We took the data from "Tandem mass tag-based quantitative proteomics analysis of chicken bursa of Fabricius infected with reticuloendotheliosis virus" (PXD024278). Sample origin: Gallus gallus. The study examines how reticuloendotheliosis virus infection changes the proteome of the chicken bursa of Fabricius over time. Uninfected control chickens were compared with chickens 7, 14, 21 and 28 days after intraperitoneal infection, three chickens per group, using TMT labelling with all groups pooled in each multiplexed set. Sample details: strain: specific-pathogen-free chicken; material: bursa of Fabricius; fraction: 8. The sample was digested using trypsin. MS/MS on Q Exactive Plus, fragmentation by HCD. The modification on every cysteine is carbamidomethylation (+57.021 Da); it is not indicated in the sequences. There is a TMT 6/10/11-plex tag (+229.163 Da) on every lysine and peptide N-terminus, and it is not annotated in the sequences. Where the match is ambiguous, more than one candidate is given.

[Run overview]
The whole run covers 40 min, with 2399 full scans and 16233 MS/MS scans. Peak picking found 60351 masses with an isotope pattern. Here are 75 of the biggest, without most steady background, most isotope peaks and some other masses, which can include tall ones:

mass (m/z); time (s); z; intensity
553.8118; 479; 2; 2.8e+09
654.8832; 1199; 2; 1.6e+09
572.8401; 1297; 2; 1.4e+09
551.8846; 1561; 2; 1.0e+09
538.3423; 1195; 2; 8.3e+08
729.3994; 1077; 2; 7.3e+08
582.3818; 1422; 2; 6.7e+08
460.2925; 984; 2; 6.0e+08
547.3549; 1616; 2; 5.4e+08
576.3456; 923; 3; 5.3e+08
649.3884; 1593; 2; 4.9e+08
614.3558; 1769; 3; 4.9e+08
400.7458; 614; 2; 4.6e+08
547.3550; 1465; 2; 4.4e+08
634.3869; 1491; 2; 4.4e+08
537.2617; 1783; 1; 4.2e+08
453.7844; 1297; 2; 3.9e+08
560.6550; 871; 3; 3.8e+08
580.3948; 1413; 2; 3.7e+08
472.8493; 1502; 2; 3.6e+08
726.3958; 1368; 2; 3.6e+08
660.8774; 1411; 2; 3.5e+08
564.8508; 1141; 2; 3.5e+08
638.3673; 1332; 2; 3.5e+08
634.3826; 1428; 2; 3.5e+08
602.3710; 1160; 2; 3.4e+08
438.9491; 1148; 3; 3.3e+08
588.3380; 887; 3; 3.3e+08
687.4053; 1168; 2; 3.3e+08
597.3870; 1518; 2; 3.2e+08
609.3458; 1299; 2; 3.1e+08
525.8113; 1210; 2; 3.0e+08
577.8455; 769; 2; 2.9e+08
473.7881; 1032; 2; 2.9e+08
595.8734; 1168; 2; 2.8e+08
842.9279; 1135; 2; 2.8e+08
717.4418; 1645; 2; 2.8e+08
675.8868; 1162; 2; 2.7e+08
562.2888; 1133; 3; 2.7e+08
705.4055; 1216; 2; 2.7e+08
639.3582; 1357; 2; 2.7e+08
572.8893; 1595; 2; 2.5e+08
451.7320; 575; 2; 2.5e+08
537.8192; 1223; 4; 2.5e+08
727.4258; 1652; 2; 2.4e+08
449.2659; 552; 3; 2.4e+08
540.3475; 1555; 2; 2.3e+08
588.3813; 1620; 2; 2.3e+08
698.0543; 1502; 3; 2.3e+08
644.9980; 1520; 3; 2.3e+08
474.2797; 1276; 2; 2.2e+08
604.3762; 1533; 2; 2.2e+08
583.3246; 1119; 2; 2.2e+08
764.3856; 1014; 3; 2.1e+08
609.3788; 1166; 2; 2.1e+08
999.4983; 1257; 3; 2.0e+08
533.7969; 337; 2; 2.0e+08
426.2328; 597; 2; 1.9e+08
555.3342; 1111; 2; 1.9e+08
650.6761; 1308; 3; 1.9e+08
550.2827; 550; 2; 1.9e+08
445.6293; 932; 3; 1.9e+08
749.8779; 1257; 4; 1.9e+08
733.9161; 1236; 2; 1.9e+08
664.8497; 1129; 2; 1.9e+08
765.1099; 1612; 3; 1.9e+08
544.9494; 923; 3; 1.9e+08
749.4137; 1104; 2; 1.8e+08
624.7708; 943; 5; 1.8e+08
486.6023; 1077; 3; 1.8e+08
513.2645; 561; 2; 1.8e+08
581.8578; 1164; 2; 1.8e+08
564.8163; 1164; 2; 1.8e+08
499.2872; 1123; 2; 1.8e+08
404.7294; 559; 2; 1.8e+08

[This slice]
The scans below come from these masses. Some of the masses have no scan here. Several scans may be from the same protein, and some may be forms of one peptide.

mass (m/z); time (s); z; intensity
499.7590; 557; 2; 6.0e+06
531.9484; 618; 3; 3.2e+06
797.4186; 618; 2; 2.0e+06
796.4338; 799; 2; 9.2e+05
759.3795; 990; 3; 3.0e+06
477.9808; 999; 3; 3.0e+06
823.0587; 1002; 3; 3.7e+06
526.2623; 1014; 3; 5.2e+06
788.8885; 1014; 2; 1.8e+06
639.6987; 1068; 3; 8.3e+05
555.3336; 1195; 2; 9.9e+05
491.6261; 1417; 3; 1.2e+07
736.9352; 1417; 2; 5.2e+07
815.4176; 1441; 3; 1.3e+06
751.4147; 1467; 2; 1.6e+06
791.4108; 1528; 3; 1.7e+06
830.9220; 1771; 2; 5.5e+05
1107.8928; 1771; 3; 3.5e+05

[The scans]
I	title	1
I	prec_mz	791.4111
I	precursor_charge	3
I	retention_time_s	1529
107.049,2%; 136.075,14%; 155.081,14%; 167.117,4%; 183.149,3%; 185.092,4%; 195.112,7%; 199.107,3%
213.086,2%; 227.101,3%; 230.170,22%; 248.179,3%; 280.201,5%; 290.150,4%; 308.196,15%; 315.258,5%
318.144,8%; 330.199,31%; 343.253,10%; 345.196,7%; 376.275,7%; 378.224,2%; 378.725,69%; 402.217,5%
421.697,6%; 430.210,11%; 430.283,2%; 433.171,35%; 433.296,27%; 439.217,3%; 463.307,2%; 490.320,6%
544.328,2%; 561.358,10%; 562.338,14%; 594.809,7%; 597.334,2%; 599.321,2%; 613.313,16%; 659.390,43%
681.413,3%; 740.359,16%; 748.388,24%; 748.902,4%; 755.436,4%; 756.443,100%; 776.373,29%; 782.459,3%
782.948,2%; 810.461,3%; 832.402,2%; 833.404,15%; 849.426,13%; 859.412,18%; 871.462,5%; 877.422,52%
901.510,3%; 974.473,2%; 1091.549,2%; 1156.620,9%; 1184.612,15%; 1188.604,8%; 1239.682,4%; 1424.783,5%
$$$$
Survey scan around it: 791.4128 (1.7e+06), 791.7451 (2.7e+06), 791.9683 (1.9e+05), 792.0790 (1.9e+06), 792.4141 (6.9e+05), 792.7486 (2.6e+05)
Likeliest peptide: DGPNYTPPLPGYDPPEGK
P(correct): 0.99
Close rivals: none in contention
Marked peaks: Imm-Y = 136.08, internal GP = 155.08, internal PP-CO = 167.12, internal DP-CO = 185.09, internal PP = 195.11, internal TP = 199.11, internal DP = 213.09, internal PE = 227.10, cleaved tag = 230.17, internal PPL = 308.20, internal PGY = 318.14, y4++ = 330.20, b1 = 345.20, y1 = 376.28, y5++ = 378.73, b2 = 402.22, internal PGYD = 433.17, y2 = 433.30, y3-H2O = 544.33, y3 = 562.34, y9++ = 594.81, b4 = 613.31, y4 = 659.39, y5 = 756.44, b5 = 776.37, a6 = 849.43, b6-H2O = 859.41, y6 = 871.46, b6 = 877.42, b7 = 974.47, y8 = 1091.55, a9 = 1156.62, b9 = 1184.61, y9 = 1188.60

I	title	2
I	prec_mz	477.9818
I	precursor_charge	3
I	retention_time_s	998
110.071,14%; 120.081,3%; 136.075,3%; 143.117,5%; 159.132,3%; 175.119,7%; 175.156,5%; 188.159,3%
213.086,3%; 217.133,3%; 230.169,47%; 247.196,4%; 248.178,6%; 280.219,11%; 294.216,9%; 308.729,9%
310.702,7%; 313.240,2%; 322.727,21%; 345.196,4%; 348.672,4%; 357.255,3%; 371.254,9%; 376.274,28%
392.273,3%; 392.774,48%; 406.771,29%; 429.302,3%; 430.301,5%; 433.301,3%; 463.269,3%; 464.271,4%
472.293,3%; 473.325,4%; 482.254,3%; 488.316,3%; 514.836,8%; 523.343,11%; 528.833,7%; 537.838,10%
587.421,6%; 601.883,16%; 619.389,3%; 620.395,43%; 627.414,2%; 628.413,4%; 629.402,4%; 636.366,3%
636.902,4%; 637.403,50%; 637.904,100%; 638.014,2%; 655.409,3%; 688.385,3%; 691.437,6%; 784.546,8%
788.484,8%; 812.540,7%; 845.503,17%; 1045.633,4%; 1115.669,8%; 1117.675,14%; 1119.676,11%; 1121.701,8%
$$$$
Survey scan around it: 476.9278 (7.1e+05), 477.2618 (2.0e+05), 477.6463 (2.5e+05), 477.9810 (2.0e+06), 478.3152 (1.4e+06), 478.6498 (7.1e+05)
Likeliest peptide: KGPAPFK
P(correct): 0.99
Close rivals: none in contention
Marked peaks: Imm-F = 120.08, cleaved tag = 230.17, b1++ = 294.22, y3++ = 310.70, b2++ = 322.73, b3++ = 371.25, y1 = 376.27, b4++ = 406.77, y2 = 523.34, b6++ = 528.83, b1 = 587.42, y3 = 620.40, y4 = 691.44, a4 = 784.55, y5 = 788.48, b4 = 812.54, y6 = 845.50

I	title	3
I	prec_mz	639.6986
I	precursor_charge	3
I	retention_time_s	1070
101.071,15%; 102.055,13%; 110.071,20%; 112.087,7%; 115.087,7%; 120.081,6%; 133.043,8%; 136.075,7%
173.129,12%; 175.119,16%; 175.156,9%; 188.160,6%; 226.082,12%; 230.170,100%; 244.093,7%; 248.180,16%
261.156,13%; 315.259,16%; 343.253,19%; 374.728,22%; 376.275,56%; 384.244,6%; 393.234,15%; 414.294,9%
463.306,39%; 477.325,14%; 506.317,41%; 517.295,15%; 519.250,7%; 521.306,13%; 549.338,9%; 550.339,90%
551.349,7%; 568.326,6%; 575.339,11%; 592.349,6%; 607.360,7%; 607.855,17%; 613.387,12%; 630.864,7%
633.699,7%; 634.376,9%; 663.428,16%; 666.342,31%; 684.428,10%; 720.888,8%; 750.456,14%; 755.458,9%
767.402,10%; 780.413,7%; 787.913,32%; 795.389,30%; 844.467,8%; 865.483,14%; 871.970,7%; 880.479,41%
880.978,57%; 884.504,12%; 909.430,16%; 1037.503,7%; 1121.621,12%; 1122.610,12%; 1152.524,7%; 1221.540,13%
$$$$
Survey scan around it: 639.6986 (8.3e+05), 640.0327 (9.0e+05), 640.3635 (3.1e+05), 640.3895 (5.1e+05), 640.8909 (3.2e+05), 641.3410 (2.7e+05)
Likeliest peptide: IAAQAAELGDRDTK
P(correct): 0.99
Close rivals: none in contention
Marked peaks: Imm-Q = 101.07, Imm-E = 102.06, Imm-R-NH3 = 112.09, cleaved tag = 230.17, a1 = 315.26, b1 = 343.25, y4++ = 374.73, y1 = 376.28, b2 = 414.29, y2 = 477.33, y7++ = 517.30, y3 = 592.35, b4 = 613.39, precursor-H2O+++ = 633.70, b5 = 684.43, b12++ = 720.89, b6 = 755.46, y13++ = 787.91, b7 = 884.50

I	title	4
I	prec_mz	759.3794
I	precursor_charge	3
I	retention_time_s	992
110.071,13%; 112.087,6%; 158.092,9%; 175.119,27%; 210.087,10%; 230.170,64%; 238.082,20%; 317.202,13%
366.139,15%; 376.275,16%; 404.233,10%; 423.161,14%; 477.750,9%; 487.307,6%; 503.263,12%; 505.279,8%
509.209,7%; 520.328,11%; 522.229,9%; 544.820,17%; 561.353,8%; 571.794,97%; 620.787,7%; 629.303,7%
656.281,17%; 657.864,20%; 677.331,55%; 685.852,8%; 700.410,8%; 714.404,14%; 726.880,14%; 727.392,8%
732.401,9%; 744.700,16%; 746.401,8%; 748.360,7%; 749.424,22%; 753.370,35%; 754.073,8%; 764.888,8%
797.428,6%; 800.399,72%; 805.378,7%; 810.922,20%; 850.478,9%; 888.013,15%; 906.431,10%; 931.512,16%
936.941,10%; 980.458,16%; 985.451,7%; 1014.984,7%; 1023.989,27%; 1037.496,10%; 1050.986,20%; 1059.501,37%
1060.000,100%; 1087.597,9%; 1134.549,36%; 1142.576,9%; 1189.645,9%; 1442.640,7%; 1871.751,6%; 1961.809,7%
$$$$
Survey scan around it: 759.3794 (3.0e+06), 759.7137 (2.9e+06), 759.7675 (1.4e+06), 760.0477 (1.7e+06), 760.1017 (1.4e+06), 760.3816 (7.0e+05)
Likeliest peptide: SSTGDAGTLDKEFCSSR
P(correct): 0.99
Close rivals: none in contention
Marked peaks: Imm-R-NH3 = 112.09, y1-NH3 = 158.09, y1 = 175.12, cleaved tag = 230.17, b1 = 317.20, b2 = 404.23, internal KE = 487.31, b3 = 505.28, y4 = 509.21, y7++ = 571.79, y8-NH3++ = 620.79, y8++ = 629.30, y5 = 656.28, b5 = 677.33, y9++ = 685.85, b11++ = 746.40, b6 = 748.36, precursor-H2O+++ = 753.37, y11++ = 764.89, y12++ = 800.40, b7 = 805.38, b12++ = 810.92, b8 = 906.43, y15++ = 936.94, y16++ = 980.46, b10 = 1134.55, y7 = 1142.58

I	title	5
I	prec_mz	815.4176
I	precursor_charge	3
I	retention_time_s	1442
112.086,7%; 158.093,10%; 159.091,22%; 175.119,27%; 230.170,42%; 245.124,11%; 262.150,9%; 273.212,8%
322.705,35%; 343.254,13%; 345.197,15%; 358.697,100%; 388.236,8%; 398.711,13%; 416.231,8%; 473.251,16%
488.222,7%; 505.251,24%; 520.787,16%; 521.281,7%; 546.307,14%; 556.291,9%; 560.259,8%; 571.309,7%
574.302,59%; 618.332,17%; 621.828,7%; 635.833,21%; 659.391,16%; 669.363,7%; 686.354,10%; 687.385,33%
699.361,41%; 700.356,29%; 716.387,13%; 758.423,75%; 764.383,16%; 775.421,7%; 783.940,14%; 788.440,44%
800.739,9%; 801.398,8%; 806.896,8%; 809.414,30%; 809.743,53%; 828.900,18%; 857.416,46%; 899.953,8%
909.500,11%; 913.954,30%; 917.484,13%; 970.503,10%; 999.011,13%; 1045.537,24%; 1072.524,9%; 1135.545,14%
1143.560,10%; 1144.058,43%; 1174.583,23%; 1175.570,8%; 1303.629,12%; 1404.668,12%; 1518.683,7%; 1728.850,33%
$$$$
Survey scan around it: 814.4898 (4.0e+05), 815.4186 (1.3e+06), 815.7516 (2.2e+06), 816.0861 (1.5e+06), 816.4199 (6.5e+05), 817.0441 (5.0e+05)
Likeliest peptide: ASGRDPLNTEEQEGLLGWSR
P(correct): 0.99
Close rivals: none in contention
Marked peaks: Imm-R-NH3 = 112.09, y1-NH3 = 158.09, Imm-W = 159.09, y1 = 175.12, cleaved tag = 230.17, y2-NH3 = 245.12, y2 = 262.15, a1 = 273.21, b5++ = 358.70, b2 = 388.24, b6-NH3++ = 398.71, y4-NH3 = 488.22, y4 = 505.25, b8++ = 520.79, b9++ = 571.31, y5 = 618.33, b10++ = 635.83, b5-NH3 = 699.36, b11++ = 700.36, b5 = 716.39, b12++ = 764.38, y7 = 788.44, precursor-H2O+++ = 809.41, precursor-NH3+++ = 809.74, b13++ = 828.90, b14++ = 857.42, b7-NH3 = 909.50, b15++ = 913.95, y8 = 917.48, b16++ = 970.50, b17++ = 999.01, y9 = 1045.54, y19++ = 1072.52, y10 = 1174.58, y11 = 1303.63, y12 = 1404.67, y15 = 1728.85

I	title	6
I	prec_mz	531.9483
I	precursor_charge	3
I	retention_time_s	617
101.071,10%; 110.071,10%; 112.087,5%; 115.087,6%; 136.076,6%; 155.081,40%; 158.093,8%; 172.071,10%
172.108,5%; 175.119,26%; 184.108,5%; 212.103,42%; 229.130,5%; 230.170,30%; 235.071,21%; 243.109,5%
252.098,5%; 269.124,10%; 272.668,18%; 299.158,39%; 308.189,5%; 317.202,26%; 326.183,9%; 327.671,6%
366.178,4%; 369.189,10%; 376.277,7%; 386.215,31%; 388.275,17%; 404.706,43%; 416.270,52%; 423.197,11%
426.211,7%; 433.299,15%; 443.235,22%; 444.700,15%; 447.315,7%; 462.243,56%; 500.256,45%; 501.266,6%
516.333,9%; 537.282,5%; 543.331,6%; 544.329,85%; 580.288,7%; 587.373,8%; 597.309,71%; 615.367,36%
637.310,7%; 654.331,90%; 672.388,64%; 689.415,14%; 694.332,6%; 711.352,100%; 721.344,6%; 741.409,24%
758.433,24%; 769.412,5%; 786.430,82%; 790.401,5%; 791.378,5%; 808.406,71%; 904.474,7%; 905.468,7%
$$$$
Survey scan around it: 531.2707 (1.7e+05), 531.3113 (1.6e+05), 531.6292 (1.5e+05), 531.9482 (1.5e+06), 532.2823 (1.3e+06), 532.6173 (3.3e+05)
Likeliest peptide: SVQAGNPGGPGGPGGR
P(correct): 0.99
Close rivals: none in contention
Marked peaks: Imm-Q = 101.07, Imm-R-NH3 = 112.09, internal PG = 155.08, y1-NH3 = 158.09, internal GN = 172.07, y1 = 175.12, internal NP-CO = 184.11, internal NP = 212.10, cleaved tag = 230.17, internal AGN = 243.11, internal GNP = 269.12, y7++ = 299.16, b1 = 317.20, y8++ = 327.67, internal PGGPG = 366.18, y4-NH3 = 369.19, y4 = 386.22, a2 = 388.28, y10++ = 404.71, b2 = 416.27, internal PGGPGG = 423.20, y5-NH3 = 426.21, y5 = 443.24, y6 = 500.26, a3 = 516.33, b3 = 544.33, y7-NH3 = 580.29, a4 = 587.37, y7 = 597.31, b4 = 615.37, y8-NH3 = 637.31, y8 = 654.33, b5 = 672.39, y9-NH3 = 694.33, y9 = 711.35, a6 = 758.43, b6 = 786.43, y10-NH3 = 791.38, y10 = 808.41

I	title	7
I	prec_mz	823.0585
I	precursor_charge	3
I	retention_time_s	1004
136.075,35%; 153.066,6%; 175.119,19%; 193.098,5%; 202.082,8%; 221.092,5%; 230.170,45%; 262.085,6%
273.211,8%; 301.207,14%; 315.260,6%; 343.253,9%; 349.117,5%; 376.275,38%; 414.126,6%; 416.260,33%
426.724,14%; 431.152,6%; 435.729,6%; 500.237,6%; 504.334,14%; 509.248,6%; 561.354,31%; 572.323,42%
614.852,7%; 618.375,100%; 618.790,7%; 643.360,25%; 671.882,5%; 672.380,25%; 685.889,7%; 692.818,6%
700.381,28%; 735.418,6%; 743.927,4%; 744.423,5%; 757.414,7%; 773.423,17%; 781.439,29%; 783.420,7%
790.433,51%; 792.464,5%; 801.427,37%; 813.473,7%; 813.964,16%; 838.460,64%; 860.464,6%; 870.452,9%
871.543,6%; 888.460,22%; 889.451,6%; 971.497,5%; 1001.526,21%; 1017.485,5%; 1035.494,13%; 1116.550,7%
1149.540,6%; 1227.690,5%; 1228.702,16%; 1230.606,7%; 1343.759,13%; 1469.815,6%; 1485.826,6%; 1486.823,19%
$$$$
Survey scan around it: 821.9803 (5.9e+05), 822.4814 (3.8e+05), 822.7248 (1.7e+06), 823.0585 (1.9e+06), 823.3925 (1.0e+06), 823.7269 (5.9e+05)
Likeliest peptide: IGGDAGTSM(+15.99)NSNDYGYGGQK selected as M+1
P(correct): 0.99
Close rivals: none in contention
Marked peaks: Imm-Y = 136.08, internal YG-CO = 193.10, internal NS = 202.08, internal YG = 221.09, cleaved tag = 230.17, internal M(+15.99)N = 262.09, a1 = 315.26, b1 = 343.25, internal SM(+15.99)N = 349.12, y1 = 376.28, internal NSND = 431.15, y2 = 504.33, y3 = 561.35, b4 = 572.32, y4 = 618.38, b5 = 643.36, b6 = 700.38, y5 = 781.44, b7-H2O = 783.42, b7 = 801.43, y6 = 838.46, a8 = 860.46, b8-H2O = 870.45, b8 = 888.46, b9-CH4SO = 971.50, y7 = 1001.53, b9-H2O = 1017.49, b9 = 1035.49, y8 = 1116.55, b10 = 1149.54

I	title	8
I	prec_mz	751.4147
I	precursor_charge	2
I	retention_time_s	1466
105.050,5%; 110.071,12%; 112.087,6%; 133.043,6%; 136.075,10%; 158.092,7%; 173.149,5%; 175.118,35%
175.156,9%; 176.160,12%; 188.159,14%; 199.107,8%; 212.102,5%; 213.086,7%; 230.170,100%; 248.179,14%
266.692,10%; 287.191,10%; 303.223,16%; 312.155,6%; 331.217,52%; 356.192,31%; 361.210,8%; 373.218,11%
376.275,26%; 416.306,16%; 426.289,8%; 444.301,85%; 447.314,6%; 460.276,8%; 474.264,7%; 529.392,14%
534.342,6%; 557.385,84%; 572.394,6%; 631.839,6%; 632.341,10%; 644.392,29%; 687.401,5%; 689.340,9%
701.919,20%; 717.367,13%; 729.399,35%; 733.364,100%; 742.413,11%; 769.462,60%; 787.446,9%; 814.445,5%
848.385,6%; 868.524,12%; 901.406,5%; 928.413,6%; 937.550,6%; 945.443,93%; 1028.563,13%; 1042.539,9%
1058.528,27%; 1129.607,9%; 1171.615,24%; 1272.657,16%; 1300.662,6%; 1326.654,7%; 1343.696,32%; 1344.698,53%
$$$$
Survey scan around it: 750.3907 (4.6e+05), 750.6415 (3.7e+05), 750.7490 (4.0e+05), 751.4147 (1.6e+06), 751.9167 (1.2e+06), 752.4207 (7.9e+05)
Likeliest peptide: TLLPDVCTPTR
P(correct): 0.99
Close rivals: none in contention
Marked peaks: Imm-R-NH3 = 112.09, Imm-C(cam) = 133.04, y1-NH3 = 158.09, y1 = 175.12, internal TP = 199.11, internal PD = 213.09, cleaved tag = 230.17, a1 = 303.22, internal PDV = 312.16, b1 = 331.22, y3-NH3 = 356.19, y3 = 373.22, a2 = 416.31, b2-H2O = 426.29, b2 = 444.30, y4 = 474.26, a3 = 529.39, b3 = 557.39, y6 = 733.36, precursor-H2O++ = 742.41, b5 = 769.46, y7 = 848.39, b6 = 868.52, y8-NH3 = 928.41, y8 = 945.44, b7 = 1028.56, y9 = 1058.53, b8 = 1129.61, y10 = 1171.62

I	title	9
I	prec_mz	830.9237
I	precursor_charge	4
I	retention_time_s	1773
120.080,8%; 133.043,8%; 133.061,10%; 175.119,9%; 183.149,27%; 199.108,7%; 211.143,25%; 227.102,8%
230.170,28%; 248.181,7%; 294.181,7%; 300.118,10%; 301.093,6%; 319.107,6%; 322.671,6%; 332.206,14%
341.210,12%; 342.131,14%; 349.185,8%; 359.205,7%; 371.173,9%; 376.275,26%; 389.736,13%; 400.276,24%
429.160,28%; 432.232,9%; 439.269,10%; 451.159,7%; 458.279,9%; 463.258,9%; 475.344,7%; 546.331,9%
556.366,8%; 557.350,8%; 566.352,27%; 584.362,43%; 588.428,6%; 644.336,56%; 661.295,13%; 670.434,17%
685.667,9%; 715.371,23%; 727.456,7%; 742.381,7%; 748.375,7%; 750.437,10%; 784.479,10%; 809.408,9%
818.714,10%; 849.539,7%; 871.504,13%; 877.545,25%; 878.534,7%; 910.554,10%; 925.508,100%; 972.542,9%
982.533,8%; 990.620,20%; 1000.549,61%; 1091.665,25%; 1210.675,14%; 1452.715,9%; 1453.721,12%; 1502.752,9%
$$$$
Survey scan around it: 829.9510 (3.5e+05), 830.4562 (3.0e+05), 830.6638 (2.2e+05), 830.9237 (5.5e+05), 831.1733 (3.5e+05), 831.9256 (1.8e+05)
Likeliest peptide: GLPSPPVLTPEDSCSTPSDEVPLAPSTPSR selected as M+1
P(correct): 0.90
Close rivals: none in contention
Marked peaks: Imm-C(cam) = 133.04, y1 = 175.12, cleaved tag = 230.17, internal PPV = 294.18, internal PSD = 300.12, y6++ = 322.67, internal PED = 342.13, y7-H2O++ = 349.19, y3 = 359.21, b2 = 400.28, internal PEDS = 429.16, y9++ = 463.26, a4 = 556.37, b4-H2O = 566.35, b4 = 584.36, y6 = 644.34, y7 = 715.37, a7 = 849.54, b7 = 877.55, y9 = 925.51, b8 = 990.62, b9 = 1091.67, y14 = 1452.72, y14 isotope = 1453.72

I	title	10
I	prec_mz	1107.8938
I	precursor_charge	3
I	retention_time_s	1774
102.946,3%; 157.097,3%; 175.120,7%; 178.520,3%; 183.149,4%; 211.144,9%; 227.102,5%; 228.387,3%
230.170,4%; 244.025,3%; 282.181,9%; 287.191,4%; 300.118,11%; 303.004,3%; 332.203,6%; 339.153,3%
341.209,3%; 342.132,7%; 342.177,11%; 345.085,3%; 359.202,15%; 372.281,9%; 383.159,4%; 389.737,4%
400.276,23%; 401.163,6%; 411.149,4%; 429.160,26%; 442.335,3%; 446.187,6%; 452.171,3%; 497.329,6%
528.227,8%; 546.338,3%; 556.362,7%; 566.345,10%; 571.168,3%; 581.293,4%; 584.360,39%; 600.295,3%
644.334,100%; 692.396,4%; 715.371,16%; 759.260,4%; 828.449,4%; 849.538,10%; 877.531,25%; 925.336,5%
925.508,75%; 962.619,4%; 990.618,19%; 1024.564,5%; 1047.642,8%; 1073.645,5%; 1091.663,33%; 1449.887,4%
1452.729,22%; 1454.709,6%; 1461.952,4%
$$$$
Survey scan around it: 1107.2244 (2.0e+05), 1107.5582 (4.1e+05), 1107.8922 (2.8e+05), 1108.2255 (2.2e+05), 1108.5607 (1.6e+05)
Likeliest peptide: GLPSPPVLTPEDSCSTPSDEVPLAPSTPSR selected as M+2
P(correct): 0.99
Close rivals: none in contention
Marked peaks: y1 = 175.12, internal LP-CO = 183.15, internal LP = 211.14, internal PE = 227.10, cleaved tag = 230.17, internal PLA = 282.18, b1 = 287.19, internal PSD = 300.12, y3-NH3 = 342.18, y3 = 359.20, a2 = 372.28, b2 = 400.28, internal TPSD = 401.16, internal PEDS = 429.16, b3 = 497.33, internal PSDEV = 528.23, a4 = 556.36, b4-H2O = 566.35, b4 = 584.36, y6 = 644.33, y7 = 715.37, y8 = 828.45, a7 = 849.54, b7 = 877.53, y9 = 925.51, a8 = 962.62, b8 = 990.62, y10 = 1024.56, b9-H2O = 1073.65, b9 = 1091.66, y14 = 1452.73

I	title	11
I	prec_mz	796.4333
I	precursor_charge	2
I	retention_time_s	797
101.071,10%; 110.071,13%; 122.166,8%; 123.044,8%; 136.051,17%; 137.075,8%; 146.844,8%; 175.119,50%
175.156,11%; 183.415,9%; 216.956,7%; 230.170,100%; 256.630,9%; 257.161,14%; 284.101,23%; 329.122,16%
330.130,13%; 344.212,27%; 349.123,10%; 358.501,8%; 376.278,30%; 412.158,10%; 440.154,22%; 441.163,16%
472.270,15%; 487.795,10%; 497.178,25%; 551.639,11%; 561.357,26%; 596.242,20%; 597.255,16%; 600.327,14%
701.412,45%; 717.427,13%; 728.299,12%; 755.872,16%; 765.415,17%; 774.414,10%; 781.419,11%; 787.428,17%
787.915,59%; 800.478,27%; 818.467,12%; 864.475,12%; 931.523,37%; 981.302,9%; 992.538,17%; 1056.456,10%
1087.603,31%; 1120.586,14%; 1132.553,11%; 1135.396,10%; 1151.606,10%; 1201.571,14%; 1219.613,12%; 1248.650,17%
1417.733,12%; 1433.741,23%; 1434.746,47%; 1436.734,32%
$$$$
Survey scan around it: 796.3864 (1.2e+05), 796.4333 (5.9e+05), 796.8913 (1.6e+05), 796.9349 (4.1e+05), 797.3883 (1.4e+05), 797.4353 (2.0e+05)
Likeliest peptide: NQQSSTLGSSVVR
P(correct): 0.90
Close rivals: none in contention
Marked peaks: Imm-Q = 101.07, y1 = 175.12, cleaved tag = 230.17, y2-NH3 = 257.16, b1 = 344.21, b2 = 472.27, b3 = 600.33, y7 = 717.43, precursor-H2O++ = 787.43, precursor-NH3++ = 787.92, y8-H2O = 800.48, y8 = 818.47, y10 = 992.54, y11 = 1120.59, b10 = 1219.61, y12 = 1248.65, b12 = 1417.73

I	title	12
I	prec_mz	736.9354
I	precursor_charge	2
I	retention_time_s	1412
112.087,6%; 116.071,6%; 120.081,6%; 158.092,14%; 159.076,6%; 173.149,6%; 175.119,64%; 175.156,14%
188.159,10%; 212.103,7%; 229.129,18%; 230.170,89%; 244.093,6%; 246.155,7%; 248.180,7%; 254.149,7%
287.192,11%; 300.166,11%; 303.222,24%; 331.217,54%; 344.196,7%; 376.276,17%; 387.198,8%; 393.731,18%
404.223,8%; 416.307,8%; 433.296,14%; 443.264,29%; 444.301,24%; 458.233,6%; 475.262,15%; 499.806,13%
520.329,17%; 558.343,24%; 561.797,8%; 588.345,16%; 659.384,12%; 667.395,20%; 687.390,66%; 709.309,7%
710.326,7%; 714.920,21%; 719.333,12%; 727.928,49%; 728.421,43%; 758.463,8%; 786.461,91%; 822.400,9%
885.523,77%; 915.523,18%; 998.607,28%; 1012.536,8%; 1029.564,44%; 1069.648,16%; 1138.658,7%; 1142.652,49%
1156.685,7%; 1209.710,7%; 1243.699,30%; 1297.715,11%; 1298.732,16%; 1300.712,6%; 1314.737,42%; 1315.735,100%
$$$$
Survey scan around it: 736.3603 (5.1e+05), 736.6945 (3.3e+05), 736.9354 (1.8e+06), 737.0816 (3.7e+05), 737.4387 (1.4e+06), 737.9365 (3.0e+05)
Likeliest peptide: TLNEVVIASAAR
P(correct): 0.99
Close rivals: none in contention
Marked peaks: Imm-R-NH3 = 112.09, y1-NH3 = 158.09, internal AS = 159.08, y1 = 175.12, y2-NH3 = 229.13, cleaved tag = 230.17, internal NE = 244.09, y2 = 246.16, y3-NH3 = 300.17, a1 = 303.22, b1 = 331.22, y4-NH3 = 387.20, y4 = 404.22, a2 = 416.31, b2 = 444.30, y5-NH3 = 458.23, y5 = 475.26, b3 = 558.34, y6 = 588.35, b4 = 687.39, precursor-H2O++ = 727.93, precursor-NH3++ = 728.42, a5 = 758.46, b5 = 786.46, b6 = 885.52, y9 = 915.52, b7 = 998.61, y10-NH3 = 1012.54, y10 = 1029.56, b8 = 1069.65, b9-H2O = 1138.66, y11 = 1142.65, b9 = 1156.69, b10-H2O = 1209.71

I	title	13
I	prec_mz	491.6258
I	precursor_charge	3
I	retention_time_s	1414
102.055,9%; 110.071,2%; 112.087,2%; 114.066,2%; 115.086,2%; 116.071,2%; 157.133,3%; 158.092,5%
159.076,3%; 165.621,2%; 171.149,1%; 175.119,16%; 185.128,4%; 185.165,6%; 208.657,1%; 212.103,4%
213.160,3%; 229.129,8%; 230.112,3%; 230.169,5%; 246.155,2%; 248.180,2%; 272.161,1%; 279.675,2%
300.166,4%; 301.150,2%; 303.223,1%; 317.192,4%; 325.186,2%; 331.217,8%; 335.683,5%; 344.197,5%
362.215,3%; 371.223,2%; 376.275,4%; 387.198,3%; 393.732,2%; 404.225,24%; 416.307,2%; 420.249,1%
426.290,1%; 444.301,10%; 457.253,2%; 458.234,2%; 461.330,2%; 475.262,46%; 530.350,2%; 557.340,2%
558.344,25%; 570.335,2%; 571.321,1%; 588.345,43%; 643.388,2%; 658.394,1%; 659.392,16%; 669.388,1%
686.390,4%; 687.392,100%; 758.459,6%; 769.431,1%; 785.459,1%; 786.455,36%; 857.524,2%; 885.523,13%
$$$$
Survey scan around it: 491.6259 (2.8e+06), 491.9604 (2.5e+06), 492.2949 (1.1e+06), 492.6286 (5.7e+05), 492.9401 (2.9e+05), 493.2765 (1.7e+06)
Same neutral mass as scan 12, at another charge and at about the same time. The peaks in common include scan 12's b4, b5, b6, y1, y2, y4, y5 and y6.
Likeliest peptide: TLNEVVIASAAR
P(correct): 0.99
Close rivals: none in contention
Marked peaks: Imm-E = 102.06, Imm-R-NH3 = 112.09, internal IA-CO = 157.13, y1-NH3 = 158.09, internal AS = 159.08, y1 = 175.12, internal IA = 185.13, internal VI-CO = 185.17, internal ASA-H2O = 212.10, internal VI = 213.16, y2-NH3 = 229.13, internal ASA = 230.11, cleaved tag = 230.17, y2 = 246.16, internal IAS = 272.16, y3-NH3 = 300.17, internal ASAA = 301.15, a1 = 303.22, y3 = 317.19, b1 = 331.22, y4-NH3 = 387.20, y4 = 404.23, a2 = 416.31, b2-H2O = 426.29, b2 = 444.30, y5-H2O = 457.25, y5-NH3 = 458.23, y5 = 475.26, a3 = 530.35, b3 = 558.34, y6-H2O = 570.34, y6-NH3 = 571.32, y6 = 588.35, a4 = 659.39, b4 = 687.39, a5 = 758.46, b5-NH3 = 769.43, b5 = 786.46, a6 = 857.52, b6 = 885.52

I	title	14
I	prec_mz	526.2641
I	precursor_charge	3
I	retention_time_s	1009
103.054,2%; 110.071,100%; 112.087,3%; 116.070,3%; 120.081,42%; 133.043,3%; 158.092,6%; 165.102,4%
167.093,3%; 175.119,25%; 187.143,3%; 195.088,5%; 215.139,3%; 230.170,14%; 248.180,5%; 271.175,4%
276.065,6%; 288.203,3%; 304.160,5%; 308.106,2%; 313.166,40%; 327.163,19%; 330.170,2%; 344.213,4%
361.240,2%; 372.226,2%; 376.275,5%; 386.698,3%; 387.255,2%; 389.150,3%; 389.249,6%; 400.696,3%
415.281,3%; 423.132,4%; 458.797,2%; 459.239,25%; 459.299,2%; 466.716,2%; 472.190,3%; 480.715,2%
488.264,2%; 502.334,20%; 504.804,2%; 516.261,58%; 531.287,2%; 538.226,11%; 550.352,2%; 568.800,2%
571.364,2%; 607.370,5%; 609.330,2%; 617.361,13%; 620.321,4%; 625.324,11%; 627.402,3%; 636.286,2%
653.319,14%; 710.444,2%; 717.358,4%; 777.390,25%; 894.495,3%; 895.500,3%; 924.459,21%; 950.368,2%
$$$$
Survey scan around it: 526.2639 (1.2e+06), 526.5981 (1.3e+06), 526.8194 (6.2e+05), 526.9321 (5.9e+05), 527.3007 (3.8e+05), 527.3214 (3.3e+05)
Likeliest peptide: NDGHFCDITIR
P(correct): 0.99
Close rivals: none in contention
Marked peaks: Imm-H = 110.07, Imm-R-NH3 = 112.09, Imm-F = 120.08, Imm-C(cam) = 133.04, y1-NH3 = 158.09, internal GH-CO = 167.09, y1 = 175.12, internal IT-CO = 187.14, internal GH = 195.09, internal IT = 215.14, cleaved tag = 230.17, y2-NH3 = 271.18, internal CD = 276.07, y2 = 288.20, internal FC = 308.11, b4++ = 327.16, b1 = 344.21, y3-NH3 = 372.23, internal CDI = 389.15, y3 = 389.25, b5++ = 400.70, internal FCD = 423.13, b2 = 459.24, b6++ = 480.72, a3 = 488.26, y4 = 502.33, b3 = 516.26, b7++ = 538.23, y5 = 617.36, a4 = 625.32, b4 = 653.32, y6 = 777.39, y7 = 924.46

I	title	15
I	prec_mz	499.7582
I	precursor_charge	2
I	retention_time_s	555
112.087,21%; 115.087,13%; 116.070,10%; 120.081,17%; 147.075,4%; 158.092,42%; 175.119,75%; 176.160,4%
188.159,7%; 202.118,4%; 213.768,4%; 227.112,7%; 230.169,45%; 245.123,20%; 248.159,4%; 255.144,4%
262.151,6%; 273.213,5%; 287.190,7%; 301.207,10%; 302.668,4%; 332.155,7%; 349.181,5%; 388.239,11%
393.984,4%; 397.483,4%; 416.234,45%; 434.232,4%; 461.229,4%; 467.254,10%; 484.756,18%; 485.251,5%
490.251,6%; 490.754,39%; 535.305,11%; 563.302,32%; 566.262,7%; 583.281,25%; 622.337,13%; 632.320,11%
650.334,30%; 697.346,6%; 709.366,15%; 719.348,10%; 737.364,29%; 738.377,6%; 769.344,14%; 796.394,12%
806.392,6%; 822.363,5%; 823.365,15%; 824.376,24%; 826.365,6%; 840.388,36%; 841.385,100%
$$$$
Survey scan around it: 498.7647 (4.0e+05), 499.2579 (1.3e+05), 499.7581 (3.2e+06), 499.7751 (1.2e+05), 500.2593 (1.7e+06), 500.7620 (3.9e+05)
Likeliest peptide: GEFSSSR
P(correct): 0.99
Close rivals: none in contention
Marked peaks: Imm-R-NH3 = 112.09, Imm-F = 120.08, y1-NH3 = 158.09, y1 = 175.12, cleaved tag = 230.17, y2-NH3 = 245.12, y2 = 262.15, b1 = 287.19, y3-NH3 = 332.16, y3 = 349.18, a2 = 388.24, b2 = 416.23, precursor-H2O++ = 490.75, a3 = 535.31, b3 = 563.30, y5-NH3 = 566.26, y5 = 583.28, a4 = 622.34, b4-H2O = 632.32, b4 = 650.33, a5 = 709.37, b5-H2O = 719.35, b5 = 737.36, b6-H2O = 806.39

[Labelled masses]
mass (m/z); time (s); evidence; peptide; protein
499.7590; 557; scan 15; GEFSSSR; TNKS1BP1
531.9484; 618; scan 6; SVQAGNPGGPGGPGGR; FUBP1
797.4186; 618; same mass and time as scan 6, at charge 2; SVQAGNPGGPGGPGGR; FUBP1
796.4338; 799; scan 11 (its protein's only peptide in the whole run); NQQSSTLGSSVVR; DOCK9 (rests on one peptide)
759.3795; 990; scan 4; SSTGDAGTLDKEFCSSR; TNKS1BP1
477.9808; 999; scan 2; KGPAPFK; TNKS1BP1
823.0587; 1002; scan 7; IGGDAGTSM(+15.99)NSNDYGYGGQK selected as M+1; FUBP1
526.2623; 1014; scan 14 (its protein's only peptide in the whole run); NDGHFCDITIR; ZBTB44 (rests on one peptide)
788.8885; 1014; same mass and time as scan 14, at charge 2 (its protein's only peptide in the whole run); NDGHFCDITIR; ZBTB44 (rests on one peptide)
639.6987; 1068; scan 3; IAAQAAELGDRDTK; BTN1A1
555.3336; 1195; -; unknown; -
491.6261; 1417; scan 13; TLNEVVIASAAR; ACAT1
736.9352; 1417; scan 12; TLNEVVIASAAR; ACAT1
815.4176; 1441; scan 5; ASGRDPLNTEEQEGLLGWSR; TNKS1BP1
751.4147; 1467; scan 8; TLLPDVCTPTR; BTN1A1
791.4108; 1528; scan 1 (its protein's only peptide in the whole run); DGPNYTPPLPGYDPPEGK; MRPL40 (rests on one peptide)
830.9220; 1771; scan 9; GLPSPPVLTPEDSCSTPSDEVPLAPSTPSR selected as M+1; TNKS1BP1
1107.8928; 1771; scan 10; GLPSPPVLTPEDSCSTPSDEVPLAPSTPSR selected as M+2; TNKS1BP1

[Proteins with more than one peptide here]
- Scans 2, 4, 5, 9, 10 and 15: 5 peptides of Tankyrase 1 binding protein 1 (TNKS1BP1, A0A8V1A0V8). These scans cover residues 147-183, 712-731, 951-967 and 1212-1218 of its 1706 residues.
- Scans 3 and 8: 2 peptides of Butyrophilin subfamily 1 member A1 (BTN1A1, A0A8V1A5D4). These scans cover residues 403-416 and 546-556 of its 608 residues.
- Scans 6 and 7: 2 peptides of Far upstream element-binding protein 1 (FUBP1, A0A8V0ZP79). These scans cover residues 64-83 and 384-399 of its 685 residues.